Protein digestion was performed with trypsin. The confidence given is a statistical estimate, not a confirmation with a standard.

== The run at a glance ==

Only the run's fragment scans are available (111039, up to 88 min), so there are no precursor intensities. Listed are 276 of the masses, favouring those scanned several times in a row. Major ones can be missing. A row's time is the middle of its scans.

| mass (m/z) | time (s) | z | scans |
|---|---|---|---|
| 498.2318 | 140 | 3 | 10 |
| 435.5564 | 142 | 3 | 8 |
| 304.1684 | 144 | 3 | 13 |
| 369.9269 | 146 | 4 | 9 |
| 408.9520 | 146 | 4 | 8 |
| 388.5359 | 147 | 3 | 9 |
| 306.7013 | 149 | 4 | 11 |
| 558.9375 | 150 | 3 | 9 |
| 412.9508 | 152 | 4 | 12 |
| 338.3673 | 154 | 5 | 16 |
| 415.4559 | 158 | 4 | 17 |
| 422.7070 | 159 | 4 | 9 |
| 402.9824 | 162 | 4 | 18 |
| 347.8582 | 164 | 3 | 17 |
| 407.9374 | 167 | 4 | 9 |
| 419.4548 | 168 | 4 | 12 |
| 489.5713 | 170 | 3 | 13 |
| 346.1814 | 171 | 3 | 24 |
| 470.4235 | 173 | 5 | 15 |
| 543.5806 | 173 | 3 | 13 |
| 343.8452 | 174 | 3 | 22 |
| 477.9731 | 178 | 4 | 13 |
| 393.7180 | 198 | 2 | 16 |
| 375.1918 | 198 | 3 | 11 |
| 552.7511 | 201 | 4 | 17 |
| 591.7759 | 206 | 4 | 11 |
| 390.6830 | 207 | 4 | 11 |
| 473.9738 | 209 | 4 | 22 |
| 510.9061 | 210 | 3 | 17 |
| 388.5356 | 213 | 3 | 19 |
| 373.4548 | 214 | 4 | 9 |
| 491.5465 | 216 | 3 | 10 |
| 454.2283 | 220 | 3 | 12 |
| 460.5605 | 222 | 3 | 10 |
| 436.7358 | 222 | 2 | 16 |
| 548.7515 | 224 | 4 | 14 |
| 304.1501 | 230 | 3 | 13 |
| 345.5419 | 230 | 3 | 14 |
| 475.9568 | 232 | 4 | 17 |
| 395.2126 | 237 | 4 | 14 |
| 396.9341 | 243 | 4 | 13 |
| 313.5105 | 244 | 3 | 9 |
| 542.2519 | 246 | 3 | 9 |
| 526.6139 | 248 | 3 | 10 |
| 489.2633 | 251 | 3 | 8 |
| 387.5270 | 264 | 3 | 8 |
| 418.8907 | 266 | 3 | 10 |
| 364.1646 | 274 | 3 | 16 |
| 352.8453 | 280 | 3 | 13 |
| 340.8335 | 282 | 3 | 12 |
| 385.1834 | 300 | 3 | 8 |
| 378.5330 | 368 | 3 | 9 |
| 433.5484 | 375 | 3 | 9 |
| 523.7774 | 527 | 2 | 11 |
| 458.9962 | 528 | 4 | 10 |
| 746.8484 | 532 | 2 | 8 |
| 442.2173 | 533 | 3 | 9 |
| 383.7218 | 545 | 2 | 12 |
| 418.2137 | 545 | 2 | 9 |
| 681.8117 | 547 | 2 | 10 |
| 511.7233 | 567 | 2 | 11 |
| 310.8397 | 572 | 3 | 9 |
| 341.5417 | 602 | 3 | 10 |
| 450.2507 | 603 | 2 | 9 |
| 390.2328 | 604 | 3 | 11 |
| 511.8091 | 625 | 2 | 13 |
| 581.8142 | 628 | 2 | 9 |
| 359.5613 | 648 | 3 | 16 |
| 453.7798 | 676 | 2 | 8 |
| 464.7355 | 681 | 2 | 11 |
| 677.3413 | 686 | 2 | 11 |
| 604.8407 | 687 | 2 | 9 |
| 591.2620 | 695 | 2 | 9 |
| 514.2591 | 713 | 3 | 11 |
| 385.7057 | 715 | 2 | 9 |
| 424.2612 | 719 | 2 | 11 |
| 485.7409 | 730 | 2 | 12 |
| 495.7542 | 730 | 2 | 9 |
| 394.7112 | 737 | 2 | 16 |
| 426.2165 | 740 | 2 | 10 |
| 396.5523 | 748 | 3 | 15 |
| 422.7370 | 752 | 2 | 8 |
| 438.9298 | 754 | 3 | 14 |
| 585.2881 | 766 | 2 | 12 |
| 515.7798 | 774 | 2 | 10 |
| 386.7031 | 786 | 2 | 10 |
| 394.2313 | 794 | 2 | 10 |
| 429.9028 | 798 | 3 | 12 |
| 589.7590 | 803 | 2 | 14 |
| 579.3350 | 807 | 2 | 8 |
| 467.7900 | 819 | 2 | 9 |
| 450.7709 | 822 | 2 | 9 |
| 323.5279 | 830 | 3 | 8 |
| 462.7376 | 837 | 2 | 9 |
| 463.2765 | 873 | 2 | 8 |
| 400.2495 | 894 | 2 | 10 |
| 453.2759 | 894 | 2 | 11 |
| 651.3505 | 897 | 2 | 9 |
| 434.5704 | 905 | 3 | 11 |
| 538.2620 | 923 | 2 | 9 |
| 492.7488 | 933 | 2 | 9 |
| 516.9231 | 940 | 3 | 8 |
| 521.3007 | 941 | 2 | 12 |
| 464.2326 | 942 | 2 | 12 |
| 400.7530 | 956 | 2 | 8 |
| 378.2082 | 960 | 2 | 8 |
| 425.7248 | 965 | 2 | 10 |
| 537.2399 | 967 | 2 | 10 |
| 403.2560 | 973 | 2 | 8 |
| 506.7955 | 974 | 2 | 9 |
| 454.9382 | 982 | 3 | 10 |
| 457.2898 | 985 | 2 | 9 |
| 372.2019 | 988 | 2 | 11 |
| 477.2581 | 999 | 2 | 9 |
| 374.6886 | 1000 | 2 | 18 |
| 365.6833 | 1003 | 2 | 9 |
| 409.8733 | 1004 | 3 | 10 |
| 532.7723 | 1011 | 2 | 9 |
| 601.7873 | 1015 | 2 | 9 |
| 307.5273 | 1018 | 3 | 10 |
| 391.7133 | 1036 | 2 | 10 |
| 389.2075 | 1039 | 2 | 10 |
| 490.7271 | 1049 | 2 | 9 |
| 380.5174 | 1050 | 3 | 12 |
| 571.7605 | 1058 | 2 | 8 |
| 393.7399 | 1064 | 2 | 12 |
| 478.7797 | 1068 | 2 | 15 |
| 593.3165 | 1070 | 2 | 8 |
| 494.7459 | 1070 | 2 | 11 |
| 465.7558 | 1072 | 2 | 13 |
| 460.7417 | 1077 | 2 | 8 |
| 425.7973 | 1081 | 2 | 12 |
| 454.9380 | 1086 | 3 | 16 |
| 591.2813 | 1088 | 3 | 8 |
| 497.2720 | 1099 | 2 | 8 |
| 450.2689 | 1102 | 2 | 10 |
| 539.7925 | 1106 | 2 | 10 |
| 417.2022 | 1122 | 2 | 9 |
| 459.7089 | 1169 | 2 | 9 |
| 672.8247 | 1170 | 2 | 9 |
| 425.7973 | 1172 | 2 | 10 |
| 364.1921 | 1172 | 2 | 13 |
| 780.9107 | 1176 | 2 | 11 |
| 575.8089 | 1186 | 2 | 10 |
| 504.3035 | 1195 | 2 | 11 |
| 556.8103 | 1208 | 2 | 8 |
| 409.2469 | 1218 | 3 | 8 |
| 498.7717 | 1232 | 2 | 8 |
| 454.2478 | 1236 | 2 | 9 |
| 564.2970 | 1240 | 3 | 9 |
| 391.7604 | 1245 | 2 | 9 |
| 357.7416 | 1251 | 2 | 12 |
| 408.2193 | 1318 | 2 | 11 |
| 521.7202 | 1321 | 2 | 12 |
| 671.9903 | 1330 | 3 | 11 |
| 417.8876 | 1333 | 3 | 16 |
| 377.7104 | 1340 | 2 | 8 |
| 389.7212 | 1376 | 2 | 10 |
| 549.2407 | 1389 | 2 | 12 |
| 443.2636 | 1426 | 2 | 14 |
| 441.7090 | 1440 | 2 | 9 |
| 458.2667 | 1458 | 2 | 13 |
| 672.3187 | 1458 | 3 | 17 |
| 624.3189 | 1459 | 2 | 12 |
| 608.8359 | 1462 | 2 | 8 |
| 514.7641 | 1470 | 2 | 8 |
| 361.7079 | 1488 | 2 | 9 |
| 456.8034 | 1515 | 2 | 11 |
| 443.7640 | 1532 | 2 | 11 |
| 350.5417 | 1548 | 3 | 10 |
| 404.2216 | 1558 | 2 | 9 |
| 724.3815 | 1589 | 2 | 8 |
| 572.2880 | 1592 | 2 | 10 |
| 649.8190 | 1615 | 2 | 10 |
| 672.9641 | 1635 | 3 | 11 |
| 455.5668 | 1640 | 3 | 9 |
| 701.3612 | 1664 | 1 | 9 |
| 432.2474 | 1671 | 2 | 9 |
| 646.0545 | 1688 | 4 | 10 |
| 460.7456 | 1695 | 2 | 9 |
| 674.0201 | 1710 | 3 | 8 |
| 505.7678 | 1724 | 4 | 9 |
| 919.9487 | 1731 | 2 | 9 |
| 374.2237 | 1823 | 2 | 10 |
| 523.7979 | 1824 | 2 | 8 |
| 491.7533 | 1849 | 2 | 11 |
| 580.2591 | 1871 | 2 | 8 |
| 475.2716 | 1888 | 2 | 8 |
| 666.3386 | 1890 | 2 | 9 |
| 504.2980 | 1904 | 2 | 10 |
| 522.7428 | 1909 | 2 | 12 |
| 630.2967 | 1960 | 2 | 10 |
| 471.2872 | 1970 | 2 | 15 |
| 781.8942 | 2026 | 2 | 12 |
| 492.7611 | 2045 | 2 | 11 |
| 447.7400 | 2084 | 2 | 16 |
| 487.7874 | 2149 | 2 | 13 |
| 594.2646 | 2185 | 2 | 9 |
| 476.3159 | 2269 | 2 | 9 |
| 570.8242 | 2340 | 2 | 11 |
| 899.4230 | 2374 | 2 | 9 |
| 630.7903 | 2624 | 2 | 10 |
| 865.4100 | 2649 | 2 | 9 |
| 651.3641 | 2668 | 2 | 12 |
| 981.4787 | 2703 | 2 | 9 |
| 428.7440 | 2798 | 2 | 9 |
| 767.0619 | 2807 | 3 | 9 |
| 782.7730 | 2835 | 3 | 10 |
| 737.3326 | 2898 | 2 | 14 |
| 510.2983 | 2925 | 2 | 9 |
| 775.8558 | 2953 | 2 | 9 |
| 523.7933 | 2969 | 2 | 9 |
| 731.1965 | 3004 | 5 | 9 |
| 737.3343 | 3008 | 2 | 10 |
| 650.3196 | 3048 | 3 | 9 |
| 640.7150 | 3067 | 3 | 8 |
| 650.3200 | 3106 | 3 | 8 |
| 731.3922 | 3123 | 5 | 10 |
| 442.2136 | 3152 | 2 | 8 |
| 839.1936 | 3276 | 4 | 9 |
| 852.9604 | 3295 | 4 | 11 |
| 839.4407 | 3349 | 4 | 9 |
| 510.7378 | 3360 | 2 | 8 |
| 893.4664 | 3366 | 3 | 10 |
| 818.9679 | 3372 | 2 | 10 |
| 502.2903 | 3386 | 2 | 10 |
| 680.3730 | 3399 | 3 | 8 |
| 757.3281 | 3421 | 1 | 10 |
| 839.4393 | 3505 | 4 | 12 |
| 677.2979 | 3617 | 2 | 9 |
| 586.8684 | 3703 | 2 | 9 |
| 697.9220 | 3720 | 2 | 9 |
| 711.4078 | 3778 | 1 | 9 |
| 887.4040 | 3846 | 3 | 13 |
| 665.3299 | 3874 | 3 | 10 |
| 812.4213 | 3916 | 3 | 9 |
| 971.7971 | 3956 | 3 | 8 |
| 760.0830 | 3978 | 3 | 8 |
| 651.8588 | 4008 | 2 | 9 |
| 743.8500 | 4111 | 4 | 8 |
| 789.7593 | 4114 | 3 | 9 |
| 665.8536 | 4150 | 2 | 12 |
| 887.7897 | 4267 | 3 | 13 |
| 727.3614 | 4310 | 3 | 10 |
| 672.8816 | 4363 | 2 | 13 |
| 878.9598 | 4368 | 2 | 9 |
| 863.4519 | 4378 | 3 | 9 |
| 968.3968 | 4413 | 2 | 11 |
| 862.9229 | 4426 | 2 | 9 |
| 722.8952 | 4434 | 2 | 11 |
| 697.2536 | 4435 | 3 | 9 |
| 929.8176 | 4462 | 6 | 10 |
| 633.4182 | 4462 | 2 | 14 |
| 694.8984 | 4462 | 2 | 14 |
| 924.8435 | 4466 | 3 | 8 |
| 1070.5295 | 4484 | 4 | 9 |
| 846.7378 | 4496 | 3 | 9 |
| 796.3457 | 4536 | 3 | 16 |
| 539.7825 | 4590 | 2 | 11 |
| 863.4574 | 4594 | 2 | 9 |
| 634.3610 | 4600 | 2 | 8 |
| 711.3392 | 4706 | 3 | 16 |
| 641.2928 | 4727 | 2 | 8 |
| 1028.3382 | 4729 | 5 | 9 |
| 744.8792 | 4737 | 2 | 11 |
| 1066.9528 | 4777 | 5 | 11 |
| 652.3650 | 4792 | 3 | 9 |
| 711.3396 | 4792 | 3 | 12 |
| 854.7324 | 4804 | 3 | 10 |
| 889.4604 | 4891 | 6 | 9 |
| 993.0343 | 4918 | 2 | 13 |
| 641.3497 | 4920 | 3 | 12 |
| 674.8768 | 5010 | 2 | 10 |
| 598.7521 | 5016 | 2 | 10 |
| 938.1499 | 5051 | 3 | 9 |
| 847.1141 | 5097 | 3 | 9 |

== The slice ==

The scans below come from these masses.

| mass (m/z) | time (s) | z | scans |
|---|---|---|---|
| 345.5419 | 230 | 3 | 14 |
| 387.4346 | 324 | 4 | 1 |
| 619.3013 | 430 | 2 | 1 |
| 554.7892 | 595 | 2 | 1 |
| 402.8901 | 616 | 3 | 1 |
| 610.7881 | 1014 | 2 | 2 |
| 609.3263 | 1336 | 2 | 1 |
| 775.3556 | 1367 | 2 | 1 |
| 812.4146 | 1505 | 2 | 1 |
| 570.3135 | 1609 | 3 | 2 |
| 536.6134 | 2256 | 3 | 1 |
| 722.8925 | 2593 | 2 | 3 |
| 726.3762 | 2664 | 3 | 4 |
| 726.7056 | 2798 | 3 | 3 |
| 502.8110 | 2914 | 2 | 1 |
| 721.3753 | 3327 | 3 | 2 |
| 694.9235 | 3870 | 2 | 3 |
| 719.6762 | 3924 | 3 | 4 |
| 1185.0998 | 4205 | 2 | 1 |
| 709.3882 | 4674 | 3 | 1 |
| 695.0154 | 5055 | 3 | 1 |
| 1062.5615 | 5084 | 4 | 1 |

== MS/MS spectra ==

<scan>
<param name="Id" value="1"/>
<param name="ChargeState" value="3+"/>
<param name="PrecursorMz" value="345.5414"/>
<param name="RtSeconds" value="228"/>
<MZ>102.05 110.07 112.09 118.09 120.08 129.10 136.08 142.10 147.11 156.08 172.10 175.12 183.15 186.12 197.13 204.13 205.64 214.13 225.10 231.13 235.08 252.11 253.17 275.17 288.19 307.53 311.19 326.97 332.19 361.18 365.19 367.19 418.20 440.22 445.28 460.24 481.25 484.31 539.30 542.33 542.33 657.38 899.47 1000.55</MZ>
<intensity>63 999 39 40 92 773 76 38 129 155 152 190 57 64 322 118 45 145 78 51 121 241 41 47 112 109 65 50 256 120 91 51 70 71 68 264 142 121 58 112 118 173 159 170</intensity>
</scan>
Ranked matches:
1. NHLKPLGAGK: 99%
Ions assigned: y1 (147.11); y2 (204.13); y3 (275.17); y4 (332.19); y5 (445.28); y6 (542.33); y9^3 (307.53); b2 (252.11); b3 (365.19); y1-H2O (129.10); y2-H2O (186.12); b2-NH3 (235.08); Imm-H (110.07)

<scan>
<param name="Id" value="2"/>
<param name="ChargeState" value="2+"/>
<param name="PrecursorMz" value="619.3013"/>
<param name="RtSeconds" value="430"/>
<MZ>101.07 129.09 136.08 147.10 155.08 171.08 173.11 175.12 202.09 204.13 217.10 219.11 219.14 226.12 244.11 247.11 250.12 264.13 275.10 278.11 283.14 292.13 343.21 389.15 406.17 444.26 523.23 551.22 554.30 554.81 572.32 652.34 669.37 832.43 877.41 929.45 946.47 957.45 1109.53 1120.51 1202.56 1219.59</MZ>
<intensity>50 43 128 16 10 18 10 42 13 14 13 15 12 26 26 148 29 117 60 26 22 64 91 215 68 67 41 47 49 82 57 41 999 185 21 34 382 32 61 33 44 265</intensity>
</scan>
Ranked matches:
1. QYNYPQTPAR: 99%
Ions assigned: y1 (175.12); y3 (343.21); y4 (444.26); y5 (572.32); y6 (669.37); y7 (832.43); y8 (946.47); y9 (1109.53); b2 (292.13); b3 (406.17); y5-H2O (554.30); y6-NH3 (652.34); y8-NH3 (929.45); b3-NH3 (389.15); b4-H2O (551.22); a1 (101.07); a2 (264.13); int(PQ) (226.12); int(YN-CO) (250.12); int(YN) (278.11); Imm-Y (136.08)

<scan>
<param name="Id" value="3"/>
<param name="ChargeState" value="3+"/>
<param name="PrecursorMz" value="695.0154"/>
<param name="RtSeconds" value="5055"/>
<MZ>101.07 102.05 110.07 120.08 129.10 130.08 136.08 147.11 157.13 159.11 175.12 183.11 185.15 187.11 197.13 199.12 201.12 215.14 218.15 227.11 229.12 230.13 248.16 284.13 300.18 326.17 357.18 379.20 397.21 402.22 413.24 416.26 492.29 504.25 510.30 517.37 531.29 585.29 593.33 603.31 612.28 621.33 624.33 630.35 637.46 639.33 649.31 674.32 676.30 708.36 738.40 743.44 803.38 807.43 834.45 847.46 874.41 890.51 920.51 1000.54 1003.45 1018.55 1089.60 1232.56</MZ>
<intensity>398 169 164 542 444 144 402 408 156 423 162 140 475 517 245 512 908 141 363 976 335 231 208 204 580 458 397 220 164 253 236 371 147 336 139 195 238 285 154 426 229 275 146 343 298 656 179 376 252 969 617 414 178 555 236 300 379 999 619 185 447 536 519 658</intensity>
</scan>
Ranked matches:
1. PEVLAEVITQEAEGHFDAK: 98%
Ions assigned: y1 (147.11); y2 (218.15); y6 (674.32); y7 (803.38); y8 (874.41); y9 (1003.45); y11 (1232.56); b3 (326.17); b5 (510.30); b6 (639.33); b7 (738.40); y1-H2O (129.10); b5-H2O (492.29); b6-H2O (621.33); Imm-Q (101.07); Imm-H (110.07); Imm-F (120.08)

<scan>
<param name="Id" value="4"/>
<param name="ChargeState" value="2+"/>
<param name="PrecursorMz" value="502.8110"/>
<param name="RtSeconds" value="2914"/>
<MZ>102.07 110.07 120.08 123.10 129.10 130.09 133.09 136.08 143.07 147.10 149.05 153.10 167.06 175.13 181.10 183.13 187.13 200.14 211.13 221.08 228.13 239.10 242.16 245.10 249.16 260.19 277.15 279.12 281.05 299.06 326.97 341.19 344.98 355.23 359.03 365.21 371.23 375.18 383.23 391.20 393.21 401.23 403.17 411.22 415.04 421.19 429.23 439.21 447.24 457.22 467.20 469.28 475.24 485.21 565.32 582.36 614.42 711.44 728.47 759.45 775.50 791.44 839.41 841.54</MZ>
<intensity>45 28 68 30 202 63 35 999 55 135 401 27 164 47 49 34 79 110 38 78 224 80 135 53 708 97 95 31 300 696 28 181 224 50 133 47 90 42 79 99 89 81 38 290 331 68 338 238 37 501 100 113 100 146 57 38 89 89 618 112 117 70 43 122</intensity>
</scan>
Ranked matches:
1. YINILQLK: 85%
Ions assigned: y5 (614.42); y6 (728.47); b2 (277.15); b3 (391.20); y1-H2O (129.10); y3-NH3 (371.23); y6-NH3 (711.44); a2 (249.16); int(ILQ) (355.23); int(NILQ) (469.28); Imm-Y (136.08)

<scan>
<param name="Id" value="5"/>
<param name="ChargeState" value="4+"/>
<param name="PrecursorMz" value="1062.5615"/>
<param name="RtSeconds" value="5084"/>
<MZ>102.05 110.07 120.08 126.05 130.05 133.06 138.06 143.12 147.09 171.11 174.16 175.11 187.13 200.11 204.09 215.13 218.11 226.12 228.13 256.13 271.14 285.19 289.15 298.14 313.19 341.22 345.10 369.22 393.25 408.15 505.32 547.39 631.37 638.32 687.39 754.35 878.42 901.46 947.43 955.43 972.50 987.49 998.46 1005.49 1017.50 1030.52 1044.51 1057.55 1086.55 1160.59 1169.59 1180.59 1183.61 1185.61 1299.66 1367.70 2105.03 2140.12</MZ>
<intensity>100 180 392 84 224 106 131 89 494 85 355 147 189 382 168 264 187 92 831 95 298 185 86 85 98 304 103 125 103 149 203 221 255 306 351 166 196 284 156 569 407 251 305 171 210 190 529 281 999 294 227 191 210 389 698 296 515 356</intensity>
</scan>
Ranked matches:
1. LNTDIKFGETGGLGGTLLVLTGIETEERALDTAHEHPNPK picked at isotope +3: 60%
Ions assigned: y9 (1030.52); y17^2 (987.49); b2 (228.13); precursor-NH3^4 (1057.55); Imm-H (110.07); Imm-F (120.08)

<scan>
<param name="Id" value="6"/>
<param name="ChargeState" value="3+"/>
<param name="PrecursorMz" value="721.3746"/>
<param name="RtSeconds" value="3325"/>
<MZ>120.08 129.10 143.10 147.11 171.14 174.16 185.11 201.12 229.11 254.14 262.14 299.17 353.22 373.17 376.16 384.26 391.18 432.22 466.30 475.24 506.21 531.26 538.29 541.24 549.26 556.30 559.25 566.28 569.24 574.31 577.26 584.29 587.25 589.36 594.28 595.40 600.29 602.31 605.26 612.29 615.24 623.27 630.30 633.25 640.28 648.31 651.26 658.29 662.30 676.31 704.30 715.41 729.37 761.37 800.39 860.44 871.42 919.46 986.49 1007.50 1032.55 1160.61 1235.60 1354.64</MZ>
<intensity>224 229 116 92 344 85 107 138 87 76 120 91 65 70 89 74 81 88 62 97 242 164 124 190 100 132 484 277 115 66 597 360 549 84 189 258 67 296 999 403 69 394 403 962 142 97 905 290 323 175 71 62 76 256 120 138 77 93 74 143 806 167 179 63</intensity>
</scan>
Ranked matches:
1. VVITAPSSTAPMFVVGVN[Deamidated]EDK: 90%
Ions assigned: y2 (262.14); y3 (391.18); y4 (506.21); y6 (662.30); y7 (761.37); y8 (860.44); y9 (1007.50); y11 (1235.60); y1-H2O (129.10); y3-H2O (373.17); b5-H2O (466.30); Imm-F (120.08)

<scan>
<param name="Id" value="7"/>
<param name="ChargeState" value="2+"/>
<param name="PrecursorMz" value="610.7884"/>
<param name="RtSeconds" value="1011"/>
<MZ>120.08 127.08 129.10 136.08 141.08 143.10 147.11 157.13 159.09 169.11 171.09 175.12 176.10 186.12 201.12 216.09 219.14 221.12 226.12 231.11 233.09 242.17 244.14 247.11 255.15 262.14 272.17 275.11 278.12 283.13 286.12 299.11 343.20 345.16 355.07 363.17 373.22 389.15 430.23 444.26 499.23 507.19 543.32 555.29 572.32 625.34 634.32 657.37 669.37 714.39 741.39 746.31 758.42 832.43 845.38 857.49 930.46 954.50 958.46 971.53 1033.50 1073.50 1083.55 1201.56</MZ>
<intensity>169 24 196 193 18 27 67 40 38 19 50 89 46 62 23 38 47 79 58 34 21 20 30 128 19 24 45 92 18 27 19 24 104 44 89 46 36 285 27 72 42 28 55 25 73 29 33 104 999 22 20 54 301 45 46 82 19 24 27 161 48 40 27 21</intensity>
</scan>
Relative to scan 2, this peptide measures about 17.03 Da lighter. Shared peaks include that scan's y1, y4, y5, y6 and y7. Moved by the same mass: scan 2's b2 to 275.11, b3 to 389.15.
Ranked matches:
1. [Gln->pyro-Glu]-QYNYPQTPAR: 98%
Ions assigned: y1 (175.12); y4 (444.26); y5 (572.32); y6 (669.37); y7 (832.43); b2 (275.11); b3 (389.15); y5-NH3 (555.29); a2 (247.11); int(PQ) (226.12); Imm-Y (136.08)

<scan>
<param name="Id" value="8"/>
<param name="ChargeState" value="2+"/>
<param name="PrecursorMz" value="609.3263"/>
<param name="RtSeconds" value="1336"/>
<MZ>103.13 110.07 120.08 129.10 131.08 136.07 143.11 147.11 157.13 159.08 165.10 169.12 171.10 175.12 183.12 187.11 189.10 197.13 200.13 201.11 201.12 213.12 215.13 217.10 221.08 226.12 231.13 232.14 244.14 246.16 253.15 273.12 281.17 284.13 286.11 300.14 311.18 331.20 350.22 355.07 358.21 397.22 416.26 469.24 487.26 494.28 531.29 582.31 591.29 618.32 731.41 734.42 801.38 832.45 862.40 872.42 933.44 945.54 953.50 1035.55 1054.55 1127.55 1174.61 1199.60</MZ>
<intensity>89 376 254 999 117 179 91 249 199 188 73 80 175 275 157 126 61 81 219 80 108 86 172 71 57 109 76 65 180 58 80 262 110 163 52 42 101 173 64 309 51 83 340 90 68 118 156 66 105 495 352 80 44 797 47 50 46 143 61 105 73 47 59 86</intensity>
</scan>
Ranked matches:
1. SANITISN[Deamidated]AIGR: 99%
Ions assigned: y1 (175.12); y2 (232.14); y4 (416.26); y5 (531.29); y6 (618.32); y7 (731.41); y8 (832.45); y9 (945.54); b3 (273.12); b5 (487.26); b5-H2O (469.24); a2 (131.08)

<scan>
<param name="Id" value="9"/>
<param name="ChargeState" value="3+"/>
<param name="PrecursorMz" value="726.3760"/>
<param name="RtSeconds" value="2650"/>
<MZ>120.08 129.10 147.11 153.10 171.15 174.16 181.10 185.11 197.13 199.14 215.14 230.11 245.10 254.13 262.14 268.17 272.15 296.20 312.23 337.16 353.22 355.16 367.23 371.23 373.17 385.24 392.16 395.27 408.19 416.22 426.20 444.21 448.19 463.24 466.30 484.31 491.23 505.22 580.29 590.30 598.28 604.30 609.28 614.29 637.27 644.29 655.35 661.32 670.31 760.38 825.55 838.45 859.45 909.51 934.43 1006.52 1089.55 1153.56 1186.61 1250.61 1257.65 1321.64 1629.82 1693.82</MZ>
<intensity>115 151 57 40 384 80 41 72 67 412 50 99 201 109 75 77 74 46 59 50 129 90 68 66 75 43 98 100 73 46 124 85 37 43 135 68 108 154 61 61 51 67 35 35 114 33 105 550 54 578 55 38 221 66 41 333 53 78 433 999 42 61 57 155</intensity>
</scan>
Ranked matches:
1. VVITAPSSTAPM[Oxidation]FVVGVNEDK: 99%
Ions assigned: y2 (262.14); y4 (505.22); y5 (604.30); y6 (661.32); y7 (760.38); y8 (859.45); y9 (1006.52); y10 (1153.56); y11 (1250.61); y12 (1321.64); y16 (1693.82); b2 (199.14); b3 (312.23); b5 (484.31); y1-H2O (129.10); y3-H2O (373.17); y6-NH3 (644.29); y10-CH4SO (1089.55); y11-CH4SO (1186.61); y12-CH4SO (1257.65); y16-CH4SO (1629.82); b4-H2O (395.27); b10-H2O (909.51); a2 (171.15); int(IT-H2O) (197.13); int(IT) (215.14); int(PM[Oxidation]) (245.10); int(VITA) (385.24); int(PM[Oxidation]F) (392.16); int(PSSTA) (444.21); int(PM[Oxidation]FV) (491.23); int(PM[Oxidation]FVV) (590.30); Imm-F (120.08)

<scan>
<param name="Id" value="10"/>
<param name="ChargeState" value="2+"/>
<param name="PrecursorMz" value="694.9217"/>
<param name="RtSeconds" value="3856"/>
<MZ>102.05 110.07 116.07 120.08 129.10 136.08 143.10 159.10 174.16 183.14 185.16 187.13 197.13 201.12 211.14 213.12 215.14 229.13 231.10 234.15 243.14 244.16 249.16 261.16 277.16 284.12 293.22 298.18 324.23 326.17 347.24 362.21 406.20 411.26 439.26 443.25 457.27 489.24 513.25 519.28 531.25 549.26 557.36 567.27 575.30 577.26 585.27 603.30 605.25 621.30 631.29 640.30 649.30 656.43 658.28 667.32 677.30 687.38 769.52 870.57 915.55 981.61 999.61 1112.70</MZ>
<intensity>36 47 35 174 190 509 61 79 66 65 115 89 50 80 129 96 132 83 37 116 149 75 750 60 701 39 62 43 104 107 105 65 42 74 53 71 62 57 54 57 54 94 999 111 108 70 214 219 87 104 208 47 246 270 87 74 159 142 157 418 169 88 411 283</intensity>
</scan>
Ranked matches:
1. IYIETIVPLISK: 99%
Ions assigned: y2 (234.15); y5 (557.36); y6 (656.43); y7 (769.52); y8 (870.57); y9 (999.61); y10 (1112.70); b2 (277.16); b4 (519.28); y1-H2O (129.10); a2 (249.16); int(VP) (197.13); int(IS) (201.12); int(PL) (211.14); int(TI) (215.14); int(ET) (231.10); int(IE) (243.14); int(PLI) (324.23); int(YIE) (406.20); int(TIVP) (411.26); int(ETIV) (443.25); Imm-E (102.05); Imm-Y (136.08)

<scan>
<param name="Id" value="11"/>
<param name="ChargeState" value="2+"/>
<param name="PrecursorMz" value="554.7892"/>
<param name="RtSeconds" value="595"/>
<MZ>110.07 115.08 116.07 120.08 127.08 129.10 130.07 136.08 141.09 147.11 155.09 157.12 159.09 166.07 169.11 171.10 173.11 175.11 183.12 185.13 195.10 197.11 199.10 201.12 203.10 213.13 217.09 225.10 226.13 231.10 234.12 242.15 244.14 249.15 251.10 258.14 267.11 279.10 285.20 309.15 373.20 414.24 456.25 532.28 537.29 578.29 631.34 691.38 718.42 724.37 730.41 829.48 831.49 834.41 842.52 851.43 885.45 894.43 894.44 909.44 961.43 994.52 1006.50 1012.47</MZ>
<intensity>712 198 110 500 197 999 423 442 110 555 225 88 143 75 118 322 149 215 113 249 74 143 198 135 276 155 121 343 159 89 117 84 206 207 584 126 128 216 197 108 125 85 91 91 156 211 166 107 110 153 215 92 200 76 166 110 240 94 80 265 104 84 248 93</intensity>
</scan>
Ranked matches:
1. DYVVVQEQK picked at isotope +1: 70%
Ions assigned: y4 (532.28); y5 (631.34); y6 (730.41); y7 (829.48); b2 (279.10); a2 (251.10); Imm-Y (136.08)

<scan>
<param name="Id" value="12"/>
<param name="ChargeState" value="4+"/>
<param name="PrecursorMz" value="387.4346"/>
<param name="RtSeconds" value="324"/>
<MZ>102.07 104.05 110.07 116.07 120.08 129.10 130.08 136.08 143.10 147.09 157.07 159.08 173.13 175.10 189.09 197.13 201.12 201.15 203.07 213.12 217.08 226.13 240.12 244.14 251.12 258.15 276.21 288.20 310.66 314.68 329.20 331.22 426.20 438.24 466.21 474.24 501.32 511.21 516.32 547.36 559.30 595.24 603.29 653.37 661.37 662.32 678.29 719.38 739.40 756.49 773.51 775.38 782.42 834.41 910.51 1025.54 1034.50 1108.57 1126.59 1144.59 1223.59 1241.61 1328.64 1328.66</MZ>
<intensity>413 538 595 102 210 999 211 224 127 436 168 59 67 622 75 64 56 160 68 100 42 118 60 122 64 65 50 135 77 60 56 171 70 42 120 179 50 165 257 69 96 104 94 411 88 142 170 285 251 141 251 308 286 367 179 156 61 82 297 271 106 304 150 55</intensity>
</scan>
Ranked matches:
1. MSSDTDKEHEVIR: 99%
Ions assigned: y2 (288.20); y4 (516.32); y5 (653.37); y6 (782.42); y7 (910.51); y8 (1025.54); y9 (1126.59); y10 (1241.61); y11 (1328.64); y9-H2O (1108.57); y10-H2O (1223.59); b12-NH3^2 (678.29); Imm-M (104.05); Imm-H (110.07)

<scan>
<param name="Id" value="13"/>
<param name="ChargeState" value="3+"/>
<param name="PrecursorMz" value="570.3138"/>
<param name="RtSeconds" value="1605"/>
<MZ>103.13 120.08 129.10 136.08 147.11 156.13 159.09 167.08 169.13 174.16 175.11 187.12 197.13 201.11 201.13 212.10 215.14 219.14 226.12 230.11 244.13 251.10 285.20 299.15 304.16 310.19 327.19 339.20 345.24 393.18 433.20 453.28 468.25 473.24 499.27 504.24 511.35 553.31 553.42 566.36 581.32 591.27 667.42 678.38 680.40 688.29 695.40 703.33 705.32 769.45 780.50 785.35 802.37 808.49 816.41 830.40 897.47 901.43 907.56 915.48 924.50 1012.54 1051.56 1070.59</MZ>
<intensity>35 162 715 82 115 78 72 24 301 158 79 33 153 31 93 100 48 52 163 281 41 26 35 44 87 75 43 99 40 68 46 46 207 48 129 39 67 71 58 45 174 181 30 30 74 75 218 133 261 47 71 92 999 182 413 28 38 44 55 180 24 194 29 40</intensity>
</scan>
Ranked matches:
1. KVPQLEIVPNSAEER: 99%
Ions assigned: y2 (304.16); y3 (433.20); y4 (504.24); y5 (591.27); y6 (705.32); y7 (802.37); y8 (901.43); b4 (453.28); b5 (566.36); b6 (695.40); b7 (808.49); b8 (907.56); y6-NH3 (688.29); y7-NH3 (785.35); y7-NH3^2 (393.18); b6-NH3 (678.38); b6-H2O^2 (339.20); a6 (667.42); a7 (780.50); int(PQLE) (468.25); int(PQLEI) (581.32); int(PQLEIV) (680.40)

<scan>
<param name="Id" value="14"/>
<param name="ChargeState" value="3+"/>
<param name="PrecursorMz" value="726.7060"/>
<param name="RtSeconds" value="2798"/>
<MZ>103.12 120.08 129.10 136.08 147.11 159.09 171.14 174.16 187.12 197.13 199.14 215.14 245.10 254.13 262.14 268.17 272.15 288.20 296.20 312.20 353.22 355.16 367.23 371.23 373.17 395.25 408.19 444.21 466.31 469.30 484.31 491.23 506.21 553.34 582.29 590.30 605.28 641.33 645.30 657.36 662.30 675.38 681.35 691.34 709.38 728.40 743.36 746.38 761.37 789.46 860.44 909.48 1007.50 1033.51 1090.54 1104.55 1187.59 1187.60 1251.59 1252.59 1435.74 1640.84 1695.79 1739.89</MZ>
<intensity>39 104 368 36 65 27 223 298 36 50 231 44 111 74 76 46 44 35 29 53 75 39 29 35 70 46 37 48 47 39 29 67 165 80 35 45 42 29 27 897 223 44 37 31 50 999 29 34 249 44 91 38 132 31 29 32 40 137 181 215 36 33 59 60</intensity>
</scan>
Relative to scan 9, the neutral mass is about 0.99 Da heavier. Shared peaks include that scan's b2, b5 and y2. Moved by the same mass: scan 9's y4 to 506.21, y5 to 605.28, y6 to 662.30, y7 to 761.37, y8 to 860.44.
Ranked matches:
1. VVITAPSSTAPM[Oxidation]FVVGVN[Deamidated]EDK: 75%
2. VVITAPSSTAP[Oxidation]MFVVGVN[Deamidated]EDK: 25%
Ions assigned (best match): y2 (262.14); y4 (506.21); y5 (605.28); y6 (662.30); y7 (761.37); y8 (860.44); y9 (1007.50); y11 (1251.59); b2 (199.14); b5 (484.31); y1-H2O (129.10); y3-H2O (373.17); y4-NH3^2 (245.10); y7-H2O (743.36); y10-CH4SO (1090.54); y11-CH4SO (1187.60); b5-H2O (466.31); int(PSSTA) (444.21); int(PM[Oxidation]FV) (491.23); int(PM[Oxidation]FVV) (590.30); Imm-F (120.08); y11+i (1252.59)

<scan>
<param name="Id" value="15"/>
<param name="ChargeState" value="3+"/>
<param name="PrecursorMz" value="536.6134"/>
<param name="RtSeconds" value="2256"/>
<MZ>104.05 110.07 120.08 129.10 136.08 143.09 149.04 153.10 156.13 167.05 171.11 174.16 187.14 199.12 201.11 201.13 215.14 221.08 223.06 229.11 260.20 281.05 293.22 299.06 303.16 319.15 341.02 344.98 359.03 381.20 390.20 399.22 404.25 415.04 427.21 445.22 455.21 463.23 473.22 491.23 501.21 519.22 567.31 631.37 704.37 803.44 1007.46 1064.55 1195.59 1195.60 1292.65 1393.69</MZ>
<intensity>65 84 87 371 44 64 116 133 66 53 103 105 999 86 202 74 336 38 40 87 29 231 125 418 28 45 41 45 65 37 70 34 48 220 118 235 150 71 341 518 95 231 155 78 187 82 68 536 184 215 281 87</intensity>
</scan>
Ranked matches:
1. TITPMGGFVHYGSIK: 99%
Ions assigned: y2 (260.20); y4 (404.25); y5 (567.31); y6 (704.37); y7 (803.44); y10 (1064.55); y11 (1195.59); y12 (1292.65); y13 (1393.69); b2 (215.14); y1-H2O (129.10); a2 (187.14); Imm-M (104.05); Imm-H (110.07); Imm-F (120.08); Imm-Y (136.08)

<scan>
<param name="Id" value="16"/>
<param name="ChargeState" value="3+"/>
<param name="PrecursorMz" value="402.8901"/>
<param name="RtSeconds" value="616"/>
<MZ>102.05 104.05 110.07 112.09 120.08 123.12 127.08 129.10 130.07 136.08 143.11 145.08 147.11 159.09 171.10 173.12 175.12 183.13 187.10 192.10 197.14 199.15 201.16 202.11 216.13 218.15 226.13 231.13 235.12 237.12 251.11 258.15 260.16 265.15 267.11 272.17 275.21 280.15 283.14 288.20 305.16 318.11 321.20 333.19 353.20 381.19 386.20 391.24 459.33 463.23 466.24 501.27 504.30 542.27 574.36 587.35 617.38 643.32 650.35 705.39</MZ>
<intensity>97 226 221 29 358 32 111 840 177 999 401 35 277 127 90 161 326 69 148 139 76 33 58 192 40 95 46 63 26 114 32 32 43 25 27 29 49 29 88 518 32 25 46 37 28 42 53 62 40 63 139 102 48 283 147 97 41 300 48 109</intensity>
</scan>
Ranked matches:
1. SKGDIMDALKK picked at isotope +1: 50%
Ions assigned: y2 (275.21); y4 (459.33); y5 (574.36); y6 (705.39); y6^2 (353.20); b2 (216.13); b5 (501.27); b9^2 (466.24); Imm-M (104.05)

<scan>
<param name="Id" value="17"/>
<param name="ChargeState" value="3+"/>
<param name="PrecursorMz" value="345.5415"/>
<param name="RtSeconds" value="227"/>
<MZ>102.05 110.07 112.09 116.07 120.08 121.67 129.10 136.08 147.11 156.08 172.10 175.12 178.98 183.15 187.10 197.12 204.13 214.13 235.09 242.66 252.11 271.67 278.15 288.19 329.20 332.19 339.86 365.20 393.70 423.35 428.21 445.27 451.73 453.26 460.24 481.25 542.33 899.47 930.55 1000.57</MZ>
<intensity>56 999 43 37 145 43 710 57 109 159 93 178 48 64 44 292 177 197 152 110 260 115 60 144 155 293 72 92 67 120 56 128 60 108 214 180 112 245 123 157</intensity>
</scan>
The same precursor as scan 1 and at about the same time. Shared peaks include that scan's b2, b3, y1, y2, y4, y5 and y6.
Ranked matches:
1. NHLKPLGAGK: 99%
Ions assigned: y1 (147.11); y2 (204.13); y4 (332.19); y5 (445.27); y6 (542.33); y6^2 (271.67); b2 (252.11); b3 (365.20); y2-NH3 (187.10); b2-NH3 (235.09); precursor-NH3^3 (339.86); Imm-H (110.07)

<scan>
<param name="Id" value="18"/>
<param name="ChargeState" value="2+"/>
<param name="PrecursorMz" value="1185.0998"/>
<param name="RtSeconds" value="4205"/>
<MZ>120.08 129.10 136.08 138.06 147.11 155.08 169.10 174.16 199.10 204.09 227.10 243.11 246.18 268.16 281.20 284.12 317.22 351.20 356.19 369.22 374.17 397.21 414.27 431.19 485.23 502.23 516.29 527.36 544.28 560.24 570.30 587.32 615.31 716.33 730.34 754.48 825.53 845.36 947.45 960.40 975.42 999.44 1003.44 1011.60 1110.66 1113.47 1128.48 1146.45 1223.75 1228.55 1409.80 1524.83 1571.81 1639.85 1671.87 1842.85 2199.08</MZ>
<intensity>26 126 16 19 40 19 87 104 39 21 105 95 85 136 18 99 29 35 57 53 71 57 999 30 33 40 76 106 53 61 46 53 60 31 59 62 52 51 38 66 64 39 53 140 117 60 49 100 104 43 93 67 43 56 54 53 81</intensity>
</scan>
Ranked matches:
1. LGPEFADDDGELVDAANLIPAVK: 99%
Ions assigned: y1 (147.11); y2 (246.18); y3 (317.22); y4 (414.27); y5 (527.36); y7 (754.48); y8 (825.53); y10 (1011.60); y11 (1110.66); y12 (1223.75); y14 (1409.80); y15 (1524.83); y16 (1639.85); y21 (2199.08); b3 (268.16); b4 (397.21); b5 (544.28); b6 (615.31); b7 (730.34); b8 (845.36); b9 (960.40); b11 (1146.45); b18 (1842.85); y1-H2O (129.10); a4 (369.22); a5 (516.29); a6 (587.32); int(GP) (155.08); int(PE) (227.10); int(GPE) (284.12); int(PEF) (374.17); int(GPEF) (431.19); int(PEFAD) (560.24); Imm-F (120.08)

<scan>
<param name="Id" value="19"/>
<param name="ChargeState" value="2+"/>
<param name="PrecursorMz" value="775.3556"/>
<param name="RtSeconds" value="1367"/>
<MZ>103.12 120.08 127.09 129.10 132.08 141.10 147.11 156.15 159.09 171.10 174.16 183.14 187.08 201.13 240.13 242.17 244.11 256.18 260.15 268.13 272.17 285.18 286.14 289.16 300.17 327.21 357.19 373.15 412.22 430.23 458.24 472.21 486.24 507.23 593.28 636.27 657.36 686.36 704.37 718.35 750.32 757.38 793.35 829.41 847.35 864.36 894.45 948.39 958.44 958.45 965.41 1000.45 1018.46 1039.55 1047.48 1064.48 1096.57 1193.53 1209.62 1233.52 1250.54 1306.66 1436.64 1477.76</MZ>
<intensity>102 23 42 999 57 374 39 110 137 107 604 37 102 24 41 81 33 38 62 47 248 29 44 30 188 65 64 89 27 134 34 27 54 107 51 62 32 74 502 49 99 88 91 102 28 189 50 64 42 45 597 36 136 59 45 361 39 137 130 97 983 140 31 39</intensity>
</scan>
Ranked matches:
1. LWGEVTNNESMNR: 99%
Ions assigned: y2 (289.16); y4 (507.23); y5 (636.27); y6 (750.32); y7 (864.36); y8 (965.41); y9 (1064.48); y10 (1193.53); y11 (1250.54); b3 (357.19); b4 (486.24); b6 (686.36); y8-NH3 (948.39); y11-NH3 (1233.52); a2 (272.17); a4 (458.24); int(WG) (244.11); int(GEV-H2O) (268.13); int(GEV) (286.14); int(WGE) (373.15); Imm-W (159.09)

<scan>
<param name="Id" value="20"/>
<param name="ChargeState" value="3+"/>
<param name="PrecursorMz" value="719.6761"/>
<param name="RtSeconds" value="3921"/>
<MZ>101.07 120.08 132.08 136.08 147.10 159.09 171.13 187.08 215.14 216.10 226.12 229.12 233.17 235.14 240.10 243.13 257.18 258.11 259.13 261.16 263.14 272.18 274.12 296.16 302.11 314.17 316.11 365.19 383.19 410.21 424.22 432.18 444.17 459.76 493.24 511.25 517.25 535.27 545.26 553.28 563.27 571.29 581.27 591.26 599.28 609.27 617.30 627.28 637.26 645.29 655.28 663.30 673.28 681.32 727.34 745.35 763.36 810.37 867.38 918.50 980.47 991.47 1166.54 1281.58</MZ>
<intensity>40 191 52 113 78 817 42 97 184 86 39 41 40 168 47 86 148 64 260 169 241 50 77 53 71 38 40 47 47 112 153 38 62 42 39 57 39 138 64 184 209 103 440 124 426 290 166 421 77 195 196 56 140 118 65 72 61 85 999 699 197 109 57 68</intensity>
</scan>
Ranked matches:
1. ELASQSFIDWIGEEQYNK: 99%
Ions assigned: y2 (261.16); y3 (424.22); y5 (681.32); y6 (810.37); y7 (867.38); y8 (980.47); y9 (1166.54); y10 (1281.58); b2 (243.13); b3 (314.17); b7 (763.36); b9 (991.47); y5-H2O (663.30); b3-H2O (296.16); b4-H2O (383.19); b5-H2O (511.25); b7-H2O (745.35); a2 (215.14); int(GEE) (316.11); int(GEEQ) (444.17); Imm-Q (101.07); Imm-F (120.08); Imm-Y (136.08); Imm-W (159.09)

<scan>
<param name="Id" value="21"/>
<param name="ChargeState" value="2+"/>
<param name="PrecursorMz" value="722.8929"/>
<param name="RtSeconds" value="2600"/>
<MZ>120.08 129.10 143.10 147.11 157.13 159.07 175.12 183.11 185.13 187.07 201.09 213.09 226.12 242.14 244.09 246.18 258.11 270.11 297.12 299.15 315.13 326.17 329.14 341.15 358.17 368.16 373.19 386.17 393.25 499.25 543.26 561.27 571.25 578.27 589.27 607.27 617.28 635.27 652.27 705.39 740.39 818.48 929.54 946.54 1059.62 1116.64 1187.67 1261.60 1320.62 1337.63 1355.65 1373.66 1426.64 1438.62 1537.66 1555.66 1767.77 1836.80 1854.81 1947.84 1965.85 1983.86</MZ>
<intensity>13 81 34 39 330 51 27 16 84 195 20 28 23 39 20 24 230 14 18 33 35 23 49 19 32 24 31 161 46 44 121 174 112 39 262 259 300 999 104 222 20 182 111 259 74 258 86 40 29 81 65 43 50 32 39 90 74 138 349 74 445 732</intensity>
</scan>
Ranked matches:
1. DAAAGIQLSPQFVK: 99%
Ions assigned: y1 (147.11); y2 (246.18); y3 (393.25); y6 (705.39); y7 (818.48); y8 (946.54); y9 (1059.62); y10 (1116.64); y11 (1187.67); b2 (187.07); b3 (258.11); b4 (329.14); b5 (386.17); b6 (499.25); b8 (740.39); y1-H2O (129.10); b5-H2O (368.16); a2 (159.07); a5 (358.17); int(PQF) (373.19); Imm-F (120.08)

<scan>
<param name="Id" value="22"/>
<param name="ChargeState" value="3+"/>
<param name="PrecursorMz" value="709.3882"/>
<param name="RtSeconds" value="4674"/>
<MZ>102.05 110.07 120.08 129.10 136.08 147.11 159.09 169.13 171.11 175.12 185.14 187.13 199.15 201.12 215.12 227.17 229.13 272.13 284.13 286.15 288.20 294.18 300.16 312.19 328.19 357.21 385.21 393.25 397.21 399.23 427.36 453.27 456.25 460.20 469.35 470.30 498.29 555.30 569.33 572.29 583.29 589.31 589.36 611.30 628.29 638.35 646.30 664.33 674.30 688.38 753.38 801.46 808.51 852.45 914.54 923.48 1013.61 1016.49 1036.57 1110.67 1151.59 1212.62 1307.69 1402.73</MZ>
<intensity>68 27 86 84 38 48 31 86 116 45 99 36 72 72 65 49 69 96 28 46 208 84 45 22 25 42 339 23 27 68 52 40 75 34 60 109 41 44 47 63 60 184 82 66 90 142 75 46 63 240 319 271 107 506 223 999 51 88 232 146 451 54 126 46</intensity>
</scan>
Ranked matches:
1. IATATNLDSEPVILVWDLR: 99%
Ions assigned: y1 (175.12); y2 (288.20); y4 (589.31); y5 (688.38); y6 (801.46); y7 (914.54); y8 (1013.61); y9 (1110.67); b4 (357.21); b10 (1016.49); b12 (1212.62); y4-H2O^2 (286.15); b13-H2O (1307.69); Imm-E (102.05); Imm-W (159.09)

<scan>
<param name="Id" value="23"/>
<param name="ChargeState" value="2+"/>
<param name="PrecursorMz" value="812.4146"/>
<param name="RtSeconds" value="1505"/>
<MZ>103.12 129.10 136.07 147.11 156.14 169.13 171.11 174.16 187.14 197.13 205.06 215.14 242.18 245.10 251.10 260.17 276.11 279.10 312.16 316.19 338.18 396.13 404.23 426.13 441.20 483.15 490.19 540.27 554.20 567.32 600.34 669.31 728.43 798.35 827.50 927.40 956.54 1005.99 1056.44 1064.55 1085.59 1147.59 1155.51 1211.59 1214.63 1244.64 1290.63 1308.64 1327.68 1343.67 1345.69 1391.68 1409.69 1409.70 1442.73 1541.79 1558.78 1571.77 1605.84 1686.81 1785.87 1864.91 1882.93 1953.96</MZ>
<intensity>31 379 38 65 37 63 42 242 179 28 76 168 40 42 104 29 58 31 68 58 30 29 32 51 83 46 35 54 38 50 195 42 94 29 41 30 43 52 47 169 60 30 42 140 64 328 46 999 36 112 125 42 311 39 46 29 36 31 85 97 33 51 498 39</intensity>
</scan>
Against scan 15, the neutral mass is about 16.00 Da heavier. The peaks in common include scan 15's b2, y5 and y10. Moved by the same mass: that scan's y11 to 1211.59, y12 to 1308.64, y13 to 1409.69.
Ranked matches:
1. TITPM[Oxidation]GGFVHYGSIK: 90%
Ions assigned: y5 (567.32); y10 (1064.55); y11 (1211.59); y12 (1308.64); y13 (1409.69); b2 (215.14); b3 (316.19); y1-H2O (129.10); y11-CH4SO (1147.59); y12-CH4SO (1244.64); y12-H2O (1290.63); y13-CH4SO (1345.69); y13-H2O (1391.68); b2-H2O (197.13); a2 (187.14); Imm-Y (136.07)
Another precursor seems to contribute: DYM[Oxidation]GAPVDEVEEEEVKPVQEK, charge 3, m/z 812.71; its peaks: b3 (426.13); b4 (483.15); y5 (600.34); y6 (728.43); y7 (827.50); y8 (956.54); y9 (1085.59); y10 (1214.63); y11 (1343.67); y13 (1571.77); y14 (1686.81); y15 (1785.87); y16 (1882.93); y17 (1953.96)

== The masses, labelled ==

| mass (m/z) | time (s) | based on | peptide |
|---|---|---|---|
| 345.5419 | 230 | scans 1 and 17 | NHLKPLGAGK |
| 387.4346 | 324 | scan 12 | MSSDTDKEHEVIR |
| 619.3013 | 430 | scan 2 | QYNYPQTPAR |
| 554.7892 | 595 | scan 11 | DYVVVQEQK picked at isotope +1 (uncertain) |
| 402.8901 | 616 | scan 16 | SKGDIMDALKK picked at isotope +1 (uncertain) |
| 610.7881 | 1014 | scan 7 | [Gln->pyro-Glu]-QYNYPQTPAR |
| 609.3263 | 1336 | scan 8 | SANITISN[Deamidated]AIGR |
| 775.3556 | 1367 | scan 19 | LWGEVTNNESMNR |
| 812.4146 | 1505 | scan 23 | TITPM[Oxidation]GGFVHYGSIK |
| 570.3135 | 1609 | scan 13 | KVPQLEIVPNSAEER |
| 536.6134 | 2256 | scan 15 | TITPMGGFVHYGSIK |
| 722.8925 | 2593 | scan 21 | DAAAGIQLSPQFVK |
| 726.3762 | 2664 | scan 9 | VVITAPSSTAPM[Oxidation]FVVGVNEDK |
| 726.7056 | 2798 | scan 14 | VVITAPSSTAPM[Oxidation]FVVGVN[Deamidated]EDK (site uncertain) |
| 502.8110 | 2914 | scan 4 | YINILQLK |
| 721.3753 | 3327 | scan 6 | VVITAPSSTAPMFVVGVN[Deamidated]EDK |
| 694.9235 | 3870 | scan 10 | IYIETIVPLISK |
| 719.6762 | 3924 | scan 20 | ELASQSFIDWIGEEQYNK |
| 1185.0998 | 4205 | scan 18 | LGPEFADDDGELVDAANLIPAVK |
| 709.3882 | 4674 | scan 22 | IATATNLDSEPVILVWDLR |
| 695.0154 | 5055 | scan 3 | PEVLAEVITQEAEGHFDAK |
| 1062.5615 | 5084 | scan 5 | LNTDIKFGETGGLGGTLLVLTGIETEERALDTAHEHPNPK picked at isotope +3 (uncertain) |